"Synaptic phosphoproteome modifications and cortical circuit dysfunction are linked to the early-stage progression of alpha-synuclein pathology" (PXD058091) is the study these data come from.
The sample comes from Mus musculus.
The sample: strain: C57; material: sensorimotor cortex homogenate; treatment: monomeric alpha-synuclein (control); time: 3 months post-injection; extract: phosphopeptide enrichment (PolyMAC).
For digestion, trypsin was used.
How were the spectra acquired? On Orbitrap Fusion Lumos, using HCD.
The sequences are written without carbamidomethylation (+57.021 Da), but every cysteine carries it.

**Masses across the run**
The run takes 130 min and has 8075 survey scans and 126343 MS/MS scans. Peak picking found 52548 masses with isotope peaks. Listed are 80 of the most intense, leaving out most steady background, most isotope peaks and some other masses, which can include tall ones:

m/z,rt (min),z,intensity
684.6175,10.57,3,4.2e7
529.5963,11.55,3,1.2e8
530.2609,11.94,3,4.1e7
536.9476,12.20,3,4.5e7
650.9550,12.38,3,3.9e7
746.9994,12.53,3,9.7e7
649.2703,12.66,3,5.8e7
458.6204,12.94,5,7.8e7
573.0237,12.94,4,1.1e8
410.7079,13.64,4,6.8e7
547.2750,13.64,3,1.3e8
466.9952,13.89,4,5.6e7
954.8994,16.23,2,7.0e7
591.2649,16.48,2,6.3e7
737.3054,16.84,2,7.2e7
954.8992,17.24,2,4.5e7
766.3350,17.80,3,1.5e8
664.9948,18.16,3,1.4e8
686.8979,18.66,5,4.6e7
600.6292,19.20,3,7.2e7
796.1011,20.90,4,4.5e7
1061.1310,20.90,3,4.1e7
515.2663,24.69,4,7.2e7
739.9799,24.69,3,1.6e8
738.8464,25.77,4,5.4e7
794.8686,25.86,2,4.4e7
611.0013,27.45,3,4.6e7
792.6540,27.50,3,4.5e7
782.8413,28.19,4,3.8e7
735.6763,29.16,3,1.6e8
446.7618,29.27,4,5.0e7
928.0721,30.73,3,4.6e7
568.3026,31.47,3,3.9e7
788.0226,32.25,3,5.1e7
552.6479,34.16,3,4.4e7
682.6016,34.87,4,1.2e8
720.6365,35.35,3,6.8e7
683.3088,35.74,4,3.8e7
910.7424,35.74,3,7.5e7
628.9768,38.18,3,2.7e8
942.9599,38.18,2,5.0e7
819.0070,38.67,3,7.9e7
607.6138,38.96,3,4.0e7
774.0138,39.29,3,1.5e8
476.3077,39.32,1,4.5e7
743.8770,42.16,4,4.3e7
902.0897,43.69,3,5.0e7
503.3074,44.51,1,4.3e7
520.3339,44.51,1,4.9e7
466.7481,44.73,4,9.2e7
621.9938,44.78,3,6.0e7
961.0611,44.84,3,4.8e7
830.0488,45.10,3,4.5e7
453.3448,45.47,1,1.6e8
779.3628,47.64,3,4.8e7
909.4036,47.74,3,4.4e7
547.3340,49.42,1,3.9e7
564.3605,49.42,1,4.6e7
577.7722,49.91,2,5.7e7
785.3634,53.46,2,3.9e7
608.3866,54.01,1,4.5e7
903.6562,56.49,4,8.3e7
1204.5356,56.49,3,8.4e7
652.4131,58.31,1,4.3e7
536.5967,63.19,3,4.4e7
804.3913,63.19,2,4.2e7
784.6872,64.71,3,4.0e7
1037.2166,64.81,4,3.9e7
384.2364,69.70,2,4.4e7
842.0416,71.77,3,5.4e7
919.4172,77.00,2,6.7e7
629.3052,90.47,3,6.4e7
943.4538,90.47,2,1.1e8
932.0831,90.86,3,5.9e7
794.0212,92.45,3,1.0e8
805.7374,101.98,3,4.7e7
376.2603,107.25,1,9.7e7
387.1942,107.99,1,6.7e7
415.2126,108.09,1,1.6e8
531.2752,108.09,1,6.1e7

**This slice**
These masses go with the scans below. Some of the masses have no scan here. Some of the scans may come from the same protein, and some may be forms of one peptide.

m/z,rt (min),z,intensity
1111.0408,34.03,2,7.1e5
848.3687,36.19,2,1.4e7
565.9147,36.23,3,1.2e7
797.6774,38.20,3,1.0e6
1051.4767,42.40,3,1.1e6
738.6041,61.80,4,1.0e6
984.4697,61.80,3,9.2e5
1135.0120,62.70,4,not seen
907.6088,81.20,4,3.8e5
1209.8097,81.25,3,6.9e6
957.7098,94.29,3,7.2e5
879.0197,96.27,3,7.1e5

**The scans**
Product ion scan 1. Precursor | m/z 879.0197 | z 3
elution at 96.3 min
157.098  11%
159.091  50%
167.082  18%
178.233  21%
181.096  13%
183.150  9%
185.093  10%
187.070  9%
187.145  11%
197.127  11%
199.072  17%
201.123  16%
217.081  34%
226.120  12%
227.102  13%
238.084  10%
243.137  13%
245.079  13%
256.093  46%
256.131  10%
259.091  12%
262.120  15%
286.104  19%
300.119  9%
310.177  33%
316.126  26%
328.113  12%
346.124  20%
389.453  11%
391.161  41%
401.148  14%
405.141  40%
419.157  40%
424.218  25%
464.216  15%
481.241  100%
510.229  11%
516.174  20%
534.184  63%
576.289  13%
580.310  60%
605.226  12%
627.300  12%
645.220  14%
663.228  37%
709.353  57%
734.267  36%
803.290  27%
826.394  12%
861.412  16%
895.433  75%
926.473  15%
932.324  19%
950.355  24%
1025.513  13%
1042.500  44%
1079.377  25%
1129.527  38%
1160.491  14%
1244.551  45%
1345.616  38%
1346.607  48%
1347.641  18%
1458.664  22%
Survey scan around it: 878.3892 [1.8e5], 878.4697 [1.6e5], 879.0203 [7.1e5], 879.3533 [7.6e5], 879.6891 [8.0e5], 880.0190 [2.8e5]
Annotated peaks:
310.18,y(2)
424.22,y(3)
481.24,y(4)
580.31,y(5)
709.35,y(6)
895.43,y(7)
1042.50,y(8)
1129.53,y(9)
1244.55,y(10)
1345.62,y(11)
187.07,b(2)
464.22,y(4)-NH3
256.09,b(3)-H3PO4
419.16,b(4)-H3PO4
534.18,b(5)-H3PO4
663.23,b(6)-H3PO4
734.27,b(7)-H3PO4
1079.38,b(10)-H3PO4
157.10,internal VG
199.07,internal SE-H2O
217.08,internal SE
243.14,internal EI
245.08,internal DE
259.09,internal EE
328.11,internal SEE-H2O
346.12,internal SEE
159.09,immonium W
Peptide: [+42.0106]-SGS[+79.9663]YDEASEEITDSFWEVGNYK
Match probability: 0.80
Other contenders: [+42.0106]-S[+79.9663]GSYDEASEEITDSFWEVGNYK 0.20
The peaks do not settle the modification site.
From: Protein kinase C and casein kinase substrate in neurons protein 1 (Pacsin1, Q61644)

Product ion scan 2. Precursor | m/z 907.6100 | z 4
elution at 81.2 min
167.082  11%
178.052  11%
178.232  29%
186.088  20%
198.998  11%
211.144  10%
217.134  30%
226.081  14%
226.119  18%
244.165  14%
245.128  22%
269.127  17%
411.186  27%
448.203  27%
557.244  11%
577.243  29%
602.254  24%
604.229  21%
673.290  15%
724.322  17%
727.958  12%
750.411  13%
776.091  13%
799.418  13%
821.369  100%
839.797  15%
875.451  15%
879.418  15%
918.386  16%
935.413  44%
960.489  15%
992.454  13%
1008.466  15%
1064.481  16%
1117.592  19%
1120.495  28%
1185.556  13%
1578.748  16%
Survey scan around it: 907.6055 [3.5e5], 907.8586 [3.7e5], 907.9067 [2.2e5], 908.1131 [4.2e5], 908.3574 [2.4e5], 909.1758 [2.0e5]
Annotated peaks:
448.20,y(4)
577.24,y(5)
724.32,y(6)
821.37,y(7)
411.19,y(7) 2+
935.41,y(8)
1120.50,y(11)
186.09,b(2)
918.39,y(8)-NH3
269.13,b(3)-H2O
217.13,internal PF-CO
245.13,internal PF
602.25,internal PFGGNE
604.23,internal PFEDD
Peptide: GQTYATEWS[+79.9663]DDESGNPFGGNEANGGANPFEDDAK
Match probability: 0.15
Other contenders: GQTYATEWSDDES[+79.9663]GNPFGGNEANGGANPFEDDAK 0.15; GQT[+79.9663]YATEWSDDESGNPFGGNEANGGANPFEDDAK 0.15; GQTYAT[+79.9663]EWSDDESGNPFGGNEANGGANPFEDDAK 0.10; something unlisted 0.45
The peaks do not settle the modification site.
From: Protein kinase C and casein kinase substrate in neurons protein 1 (Pacsin1, Q61644), if the peptide is right

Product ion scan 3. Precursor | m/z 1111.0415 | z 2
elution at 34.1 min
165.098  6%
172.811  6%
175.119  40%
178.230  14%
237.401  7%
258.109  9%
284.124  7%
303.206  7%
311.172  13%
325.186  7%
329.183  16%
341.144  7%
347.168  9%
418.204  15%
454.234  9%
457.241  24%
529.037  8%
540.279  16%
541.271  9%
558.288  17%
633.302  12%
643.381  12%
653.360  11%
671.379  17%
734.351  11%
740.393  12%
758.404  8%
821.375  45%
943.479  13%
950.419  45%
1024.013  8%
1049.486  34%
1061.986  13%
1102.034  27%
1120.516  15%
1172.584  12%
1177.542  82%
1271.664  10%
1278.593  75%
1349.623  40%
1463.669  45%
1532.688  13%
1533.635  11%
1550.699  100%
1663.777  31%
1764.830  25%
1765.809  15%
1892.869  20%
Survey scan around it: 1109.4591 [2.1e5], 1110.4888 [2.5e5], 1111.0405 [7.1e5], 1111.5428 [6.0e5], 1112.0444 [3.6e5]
Annotated peaks:
175.12,y(1)
347.17,y(3)
418.20,y(4)
633.30,y(6)
734.35,y(7)
821.38,y(8)
950.42,y(9)
1049.49,y(10)
1120.52,y(11)
1177.54,y(12)
1278.59,y(13)
1349.62,y(14)
1463.67,y(15)
1550.70,y(16)
1663.78,y(17)
1764.83,y(18)
1892.87,y(20)
329.18,b(3)
457.24,b(5)
558.29,b(6)
671.38,b(7)
758.40,b(8)
943.48,b(10)
1172.58,b(13)
1271.66,b(14)
1532.69,y(16)-H2O
311.17,b(3)-H2O
540.28,b(6)-H2O
653.36,b(7)-H2O
740.39,b(8)-H2O
643.38,a(7)
1102.03,prec-H2O 2+
258.11,internal AEG
Peptide: KAEGATLSNATGAVESTSQAGDR
Match probability: 0.99
From: Protein kinase C and casein kinase substrate in neurons protein 1 (Pacsin1, Q61644)

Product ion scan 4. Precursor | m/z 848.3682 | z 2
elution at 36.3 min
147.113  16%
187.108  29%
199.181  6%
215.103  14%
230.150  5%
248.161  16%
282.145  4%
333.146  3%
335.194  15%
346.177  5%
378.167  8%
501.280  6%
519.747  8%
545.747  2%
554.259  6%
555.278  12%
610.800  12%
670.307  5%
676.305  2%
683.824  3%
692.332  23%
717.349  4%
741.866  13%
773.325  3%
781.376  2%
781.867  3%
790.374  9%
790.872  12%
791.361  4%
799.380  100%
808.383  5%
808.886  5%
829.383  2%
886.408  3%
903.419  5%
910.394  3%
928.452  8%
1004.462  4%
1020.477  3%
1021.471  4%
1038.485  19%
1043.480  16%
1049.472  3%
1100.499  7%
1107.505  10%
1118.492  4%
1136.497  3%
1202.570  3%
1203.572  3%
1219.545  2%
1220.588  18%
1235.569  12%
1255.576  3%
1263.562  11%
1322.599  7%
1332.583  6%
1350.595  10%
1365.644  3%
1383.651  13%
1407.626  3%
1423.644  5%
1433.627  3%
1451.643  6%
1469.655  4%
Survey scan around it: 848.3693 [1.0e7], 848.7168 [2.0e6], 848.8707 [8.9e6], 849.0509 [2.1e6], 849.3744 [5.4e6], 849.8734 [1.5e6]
Annotated peaks:
147.11,y(1)
248.16,y(2)
335.19,y(3)
555.28,y(5)
670.31,y(6)
1038.49,y(9)
519.75,y(9) 2+
215.10,b(2)
378.17,b(3)
230.15,y(2)-H2O
1020.48,y(9)-H2O
1107.51,y(10)-H3PO4
554.26,y(10)-H3PO4 2+
1220.59,y(11)-H3PO4
610.80,y(11)-H3PO4 2+
1383.65,y(12)-H3PO4
692.33,y(12)-H3PO4 2+
741.87,y(13)-H3PO4 2+
928.45,b(8)-H3PO4
1043.48,b(9)-H3PO4
1100.50,b(10)-H3PO4
1263.56,b(11)-H3PO4
1350.60,b(12)-H3PO4
1451.64,b(13)-H3PO4
187.11,a(2)
799.38,prec-H3PO4 2+
Peptide: DVYLS[+79.9663]PRDDGYSTK
Match probability: 0.99
From: RNA-binding motif protein, X chromosome (Rbmx, Q9WV02) (or a close relative)

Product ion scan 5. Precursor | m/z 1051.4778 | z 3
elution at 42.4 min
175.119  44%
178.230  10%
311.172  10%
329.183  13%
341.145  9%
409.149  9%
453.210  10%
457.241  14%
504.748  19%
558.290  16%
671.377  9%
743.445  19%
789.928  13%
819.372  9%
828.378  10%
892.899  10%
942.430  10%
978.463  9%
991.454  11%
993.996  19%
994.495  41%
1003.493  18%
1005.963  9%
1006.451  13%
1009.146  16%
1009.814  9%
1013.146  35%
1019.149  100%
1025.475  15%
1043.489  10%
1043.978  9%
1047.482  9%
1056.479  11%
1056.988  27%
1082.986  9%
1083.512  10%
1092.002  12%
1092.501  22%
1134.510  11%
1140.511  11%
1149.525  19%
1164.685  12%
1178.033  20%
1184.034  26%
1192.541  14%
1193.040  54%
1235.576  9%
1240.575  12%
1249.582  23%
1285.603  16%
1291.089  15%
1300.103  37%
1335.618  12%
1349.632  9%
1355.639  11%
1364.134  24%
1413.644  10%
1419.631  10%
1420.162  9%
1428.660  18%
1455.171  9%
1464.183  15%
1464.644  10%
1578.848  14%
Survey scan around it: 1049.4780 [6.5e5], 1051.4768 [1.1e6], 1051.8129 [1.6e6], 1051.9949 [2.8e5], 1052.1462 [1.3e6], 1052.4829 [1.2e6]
Annotated peaks:
175.12,y(1)
453.21,y(3)
329.18,b(3)
457.24,b(5)
558.29,b(6)
671.38,b(7)
504.75,y(9)-H3PO4 2+
1005.96,y(20)-H3PO4 2+
1056.48,y(21)-H3PO4 2+
1092.00,y(22)-H3PO4 2+
1192.54,y(24)-H3PO4 2+
311.17,b(3)-H2O
1056.99,y(21)-H3PO4 2+ M+1
1092.50,y(22)-H3PO4 2+ M+1
Peptide: KAEGATLSNATGAVESTSQAGDRGSVSS[+79.9663]YDR
Match probability: 0.35
Other contenders: KAEGATLSNATGAVESTSQAGDRGSVS[+79.9663]SYDR 0.25; KAEGATLSNATGAVESTSQAGDRGS[+79.9663]VSSYDR 0.20; something unlisted 0.20
The peaks do not settle the modification site.
From: Protein kinase C and casein kinase substrate in neurons protein 1 (Pacsin1, Q61644)

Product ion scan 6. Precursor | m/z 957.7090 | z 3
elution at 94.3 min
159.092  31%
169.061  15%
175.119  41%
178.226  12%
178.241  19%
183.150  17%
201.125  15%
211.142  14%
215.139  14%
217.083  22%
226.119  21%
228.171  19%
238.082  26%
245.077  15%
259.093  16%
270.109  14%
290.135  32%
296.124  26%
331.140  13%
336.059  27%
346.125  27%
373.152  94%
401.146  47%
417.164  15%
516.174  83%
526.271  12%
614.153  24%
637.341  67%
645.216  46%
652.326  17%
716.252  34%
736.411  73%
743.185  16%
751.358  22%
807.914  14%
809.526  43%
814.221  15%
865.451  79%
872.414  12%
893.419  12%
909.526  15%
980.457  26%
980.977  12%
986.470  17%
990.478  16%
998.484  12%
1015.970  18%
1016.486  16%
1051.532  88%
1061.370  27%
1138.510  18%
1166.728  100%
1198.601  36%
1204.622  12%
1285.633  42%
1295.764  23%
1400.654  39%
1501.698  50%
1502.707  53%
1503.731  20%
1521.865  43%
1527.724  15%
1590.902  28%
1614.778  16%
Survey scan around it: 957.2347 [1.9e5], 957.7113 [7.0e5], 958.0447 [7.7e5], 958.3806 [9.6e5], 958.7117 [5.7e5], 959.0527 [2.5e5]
Annotated peaks:
175.12,y(1)
637.34,y(5)
736.41,y(6)
865.45,y(7)
1051.53,y(8)
526.27,y(8) 2+
1198.60,y(9)
1285.63,y(10)
1400.65,y(11)
1501.70,y(12)
751.36,y(12) 2+
1614.78,y(13)
872.41,y(14) 2+
980.46,y(16) 2+
1015.97,y(17) 2+
169.06,b(2)-H3PO4
336.06,b(3)-H3PO4
614.15,b(5)-H3PO4
743.19,b(6)-H3PO4
814.22,b(7)-H3PO4
215.14,internal IT
217.08,internal SE
245.08,internal DE
259.09,internal EE
346.13,internal SEE
417.16,internal EASE
159.09,immonium W
1502.71,y(12) M+1
Peptide: [+42.0106]-S[+79.9663]GS[+79.9663]YDEASEEITDSFWEVGNYKR
Match probability: 0.90
Other contenders: [+42.0106]-S[+79.9663]GSY[+79.9663]DEASEEITDSFWEVGNYKR 0.05
The peaks do not settle the modification site.
From: Protein kinase C and casein kinase substrate in neurons protein 1 (Pacsin1, Q61644)

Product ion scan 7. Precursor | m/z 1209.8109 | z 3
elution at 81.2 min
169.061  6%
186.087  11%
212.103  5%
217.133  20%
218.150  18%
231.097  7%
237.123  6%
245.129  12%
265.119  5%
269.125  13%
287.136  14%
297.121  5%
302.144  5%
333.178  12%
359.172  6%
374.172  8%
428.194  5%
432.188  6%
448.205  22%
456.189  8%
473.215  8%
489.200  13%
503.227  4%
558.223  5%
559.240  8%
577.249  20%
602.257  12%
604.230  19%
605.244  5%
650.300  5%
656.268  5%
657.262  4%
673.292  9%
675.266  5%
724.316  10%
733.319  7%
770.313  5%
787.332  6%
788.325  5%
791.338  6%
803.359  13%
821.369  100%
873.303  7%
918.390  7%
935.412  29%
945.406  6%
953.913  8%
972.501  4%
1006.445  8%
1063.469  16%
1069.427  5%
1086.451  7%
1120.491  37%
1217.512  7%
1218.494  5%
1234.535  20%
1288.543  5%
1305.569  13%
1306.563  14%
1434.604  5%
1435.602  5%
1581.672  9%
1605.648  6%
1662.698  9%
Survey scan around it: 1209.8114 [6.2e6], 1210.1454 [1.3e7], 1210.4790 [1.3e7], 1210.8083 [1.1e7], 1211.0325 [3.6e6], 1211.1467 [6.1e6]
Annotated peaks:
218.15,y(2)
333.18,y(3)
448.21,y(4)
577.25,y(5)
724.32,y(6)
821.37,y(7)
935.41,y(8)
1006.45,y(9)
1063.47,y(10)
1120.49,y(11)
1234.54,y(12)
1305.57,y(13)
1434.60,y(14)
1662.70,y(17)
953.91,y(19) 2+
186.09,b(2)
287.14,b(3)
559.24,y(5)-H2O
803.36,y(7)-H2O
918.39,y(8)-NH3
1217.51,y(12)-NH3
1288.54,y(13)-NH3
945.41,y(19)-NH3 2+
169.06,b(2)-NH3
269.13,b(3)-H2O
432.19,b(4)-H2O
503.23,b(5)-H2O
733.32,b(7)-H2O
212.10,internal NP
217.13,internal PF-CO
231.10,internal TE
237.12,internal TY-CO
245.13,internal PF
265.12,internal TY
359.17,internal NPF
374.17,internal PFE
473.22,internal PFGGN
489.20,internal PFED
602.26,internal PFGGNE
604.23,internal PFEDD
675.27,internal PFEDDA
1306.56,y(13) M+1
1435.60,y(14) M+1
Peptide: GQTYATEWS[+79.9663]DDESGNPFGGNEANGGANPFEDDAK
Match probability: 0.40
Other contenders: GQTYAT[+79.9663]EWSDDESGNPFGGNEANGGANPFEDDAK 0.35; GQTYATEWSDDES[+79.9663]GNPFGGNEANGGANPFEDDAK 0.20
The peaks do not settle the modification site.
From: Protein kinase C and casein kinase substrate in neurons protein 1 (Pacsin1, Q61644)

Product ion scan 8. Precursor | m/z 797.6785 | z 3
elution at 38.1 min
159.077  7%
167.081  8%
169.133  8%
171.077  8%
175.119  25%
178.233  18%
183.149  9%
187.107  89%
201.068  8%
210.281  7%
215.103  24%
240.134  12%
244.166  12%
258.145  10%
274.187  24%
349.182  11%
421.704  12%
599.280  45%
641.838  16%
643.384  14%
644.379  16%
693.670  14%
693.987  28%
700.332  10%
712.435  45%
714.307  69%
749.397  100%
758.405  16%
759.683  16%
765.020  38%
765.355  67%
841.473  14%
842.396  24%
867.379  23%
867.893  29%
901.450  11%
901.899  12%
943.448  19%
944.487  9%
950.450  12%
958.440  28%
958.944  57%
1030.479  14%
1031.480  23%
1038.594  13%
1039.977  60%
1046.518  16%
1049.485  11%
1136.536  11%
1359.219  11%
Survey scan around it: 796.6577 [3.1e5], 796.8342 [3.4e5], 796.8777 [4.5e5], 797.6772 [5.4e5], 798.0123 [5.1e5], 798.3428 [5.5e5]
Compared with scan 4, the neutral mass is about 695.29 Da heavier. Shared peaks include that scan's b(2). Shifted by that mass, divided by the ion's charge: scan 4's y(1) to 842.40 (y(7) here), y(2) to 943.45 (y(8) here), y(3) to 1030.48 (y(9) here), y(9) 2+ to 867.38 (y(15) 2+ here).
Annotated peaks:
175.12,y(1)
349.18,y(3)
599.28,y(5)
714.31,y(6)
842.40,y(7)
421.70,y(7) 2+
943.45,y(8)
1030.48,y(9)
867.38,y(15) 2+
215.10,b(2)
901.90,y(16)-H3PO4 2+
958.44,y(17)-H3PO4 2+
1039.98,y(18)-H3PO4 2+
187.11,a(2)
765.02,prec-H3PO4 3+
765.36,prec-H3PO4 3+ M+1
958.94,y(17)-H3PO4 2+ M+1
Peptide: DVYLS[+79.9663]PRDDGYSTKDSYSSR
Match probability: 0.99
From: RNA-binding motif protein, X chromosome (Rbmx, Q9WV02) (or a close relative)

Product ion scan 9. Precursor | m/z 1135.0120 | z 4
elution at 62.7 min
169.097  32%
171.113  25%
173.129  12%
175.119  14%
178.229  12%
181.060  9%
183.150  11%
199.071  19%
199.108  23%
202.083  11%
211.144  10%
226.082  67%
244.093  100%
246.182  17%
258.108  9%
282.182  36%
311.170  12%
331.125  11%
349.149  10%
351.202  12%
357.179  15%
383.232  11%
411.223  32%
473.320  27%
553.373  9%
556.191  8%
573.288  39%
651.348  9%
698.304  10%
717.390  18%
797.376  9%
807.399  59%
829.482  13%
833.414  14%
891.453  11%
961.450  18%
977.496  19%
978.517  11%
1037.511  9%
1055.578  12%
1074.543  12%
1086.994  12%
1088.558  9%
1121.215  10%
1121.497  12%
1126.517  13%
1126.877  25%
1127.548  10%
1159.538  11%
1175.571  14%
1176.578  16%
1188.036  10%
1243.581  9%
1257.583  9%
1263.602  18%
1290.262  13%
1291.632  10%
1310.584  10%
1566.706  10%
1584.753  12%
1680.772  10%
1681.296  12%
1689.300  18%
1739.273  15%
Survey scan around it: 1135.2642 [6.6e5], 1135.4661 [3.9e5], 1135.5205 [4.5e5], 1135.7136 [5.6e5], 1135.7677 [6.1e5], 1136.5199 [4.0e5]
Annotated peaks:
175.12,y(1)
473.32,y(4)
717.39,y(6)
1074.54,y(9)
244.09,b(2)
357.18,b(3)
1121.50,b(30) 3+
226.08,b(2)-H2O
282.18,internal PAL
411.22,internal PALE
Peptide: ENIPT[+79.9663]PALEPQTTVIHNPDGNKESTES[+79.9663]SNTTIEDEDVKAR
Match probability: 0.05
Other contenders: ENIPT[+79.9663]PALEPQTTVIHNPDGNKESTESS[+79.9663]NTTIEDEDVKAR 0.05; ENIPT[+79.9663]PALEPQTTVIHNPDGNKES[+79.9663]TESSNTTIEDEDVKAR 0.05; ENIPT[+79.9663]PALEPQTTVIHNPDGNKESTESSNTT[+79.9663]IEDEDVKAR 0.05; something unlisted 0.80
The peaks do not settle the modification site.
From: Isoform 4 of Calcium/calmodulin-dependent protein kinase type II subunit delta (Camk2d, Q6PHZ2-5), if the peptide is right

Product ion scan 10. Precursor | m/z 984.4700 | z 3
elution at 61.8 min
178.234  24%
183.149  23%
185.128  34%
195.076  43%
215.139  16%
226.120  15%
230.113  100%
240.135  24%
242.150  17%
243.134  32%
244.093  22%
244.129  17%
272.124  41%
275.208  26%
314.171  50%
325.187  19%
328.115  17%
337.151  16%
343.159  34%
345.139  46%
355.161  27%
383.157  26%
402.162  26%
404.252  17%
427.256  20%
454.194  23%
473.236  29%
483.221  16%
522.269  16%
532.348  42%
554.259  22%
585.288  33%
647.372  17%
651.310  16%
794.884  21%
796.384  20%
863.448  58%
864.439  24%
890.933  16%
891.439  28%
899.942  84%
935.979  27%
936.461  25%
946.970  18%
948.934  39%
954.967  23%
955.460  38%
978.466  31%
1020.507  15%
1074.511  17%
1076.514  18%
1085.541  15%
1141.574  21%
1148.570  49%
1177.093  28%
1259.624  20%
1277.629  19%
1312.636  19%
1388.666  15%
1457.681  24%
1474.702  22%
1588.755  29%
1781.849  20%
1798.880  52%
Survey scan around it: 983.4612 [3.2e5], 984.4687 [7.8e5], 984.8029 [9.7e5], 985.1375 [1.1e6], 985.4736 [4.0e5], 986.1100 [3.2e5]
Annotated peaks:
275.21,y(2)
404.25,y(3)
532.35,y(4)
647.37,y(5)
863.45,y(7)
978.47,y(8)
1148.57,y(10)
1277.63,y(11)
948.93,y(16) 2+
230.11,b(2)
345.14,b(3)
402.16,b(4)
1259.62,y(11)-H2O
1388.67,y(12)-NH3
1474.70,y(13)-H3PO4
1588.76,y(14)-H3PO4
794.88,y(14)-H3PO4 2+
1798.88,y(16)-H3PO4
899.94,y(16)-H3PO4 2+
1020.51,y(18)-H3PO4 2+
1141.57,y(20)-H3PO4 2+
1177.09,y(21)-H3PO4 2+
328.12,b(3)-NH3
483.22,b(5)-H2O
554.26,b(6)-H2O
796.38,b(8)-H2O
185.13,internal AL
215.14,internal LE-CO
226.12,internal QP
242.15,internal IQ
243.13,internal LE
244.09,internal QD
244.13,internal DK
272.12,internal DGV
314.17,internal ALE
325.19,internal PLN
343.16,internal DGVA
427.26,internal ALEI
Peptide: TQDGVALEIQPLNS[+79.9663]QEGLDSEDKEKK
Match probability: 0.99
From: Plasma membrane calcium-transporting ATPase 4 (Atp2b4, Q6Q477)

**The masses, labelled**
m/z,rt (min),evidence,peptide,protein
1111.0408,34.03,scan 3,KAEGATLSNATGAVESTSQAGDR,Pacsin1
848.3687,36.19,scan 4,DVYLS[+79.9663]PRDDGYSTK,Rbmx (or a close relative)
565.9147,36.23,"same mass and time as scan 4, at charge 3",DVYLS[+79.9663]PRDDGYSTK,Rbmx (or a close relative)
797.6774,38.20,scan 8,DVYLS[+79.9663]PRDDGYSTKDSYSSR,Rbmx (or a close relative)
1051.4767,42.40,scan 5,KAEGATLSNATGAVESTSQAGDRGSVSS[+79.9663]YDR (site uncertain),Pacsin1
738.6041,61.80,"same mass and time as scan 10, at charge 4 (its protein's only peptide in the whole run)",TQDGVALEIQPLNS[+79.9663]QEGLDSEDKEKK,Atp2b4 (rests on one peptide)
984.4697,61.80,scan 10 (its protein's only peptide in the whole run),TQDGVALEIQPLNS[+79.9663]QEGLDSEDKEKK,Atp2b4 (rests on one peptide)
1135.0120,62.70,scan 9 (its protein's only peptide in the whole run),ENIPT[+79.9663]PALEPQTTVIHNPDGNKESTES[+79.9663]SNTTIEDEDVKAR (only a guess),"Camk2d, if the peptide is right (rests on one peptide)"
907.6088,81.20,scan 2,GQTYATEWS[+79.9663]DDESGNPFGGNEANGGANPFEDDAK (only a guess),"Pacsin1, if the peptide is right"
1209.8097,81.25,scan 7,GQTYATEWS[+79.9663]DDESGNPFGGNEANGGANPFEDDAK (site uncertain),Pacsin1
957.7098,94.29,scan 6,[+42.0106]-S[+79.9663]GS[+79.9663]YDEASEEITDSFWEVGNYKR (site uncertain),Pacsin1
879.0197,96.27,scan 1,[+42.0106]-SGS[+79.9663]YDEASEEITDSFWEVGNYK (site uncertain),Pacsin1

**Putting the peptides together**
- Scans 1, 3, 5, 6 and 7: 5 peptides of Protein kinase C and casein kinase substrate in neurons protein 1 (Pacsin1, Q61644). These scans cover residues 2-24 and 319-383 of its 441 residues. Scan 2 may belong here too.
- Scans 4 and 8: 2 peptides of RNA-binding motif protein, X chromosome (Rbmx, Q9WV02). These scans cover residues 204-223 of its 391 residues. Each could also come from a close relative.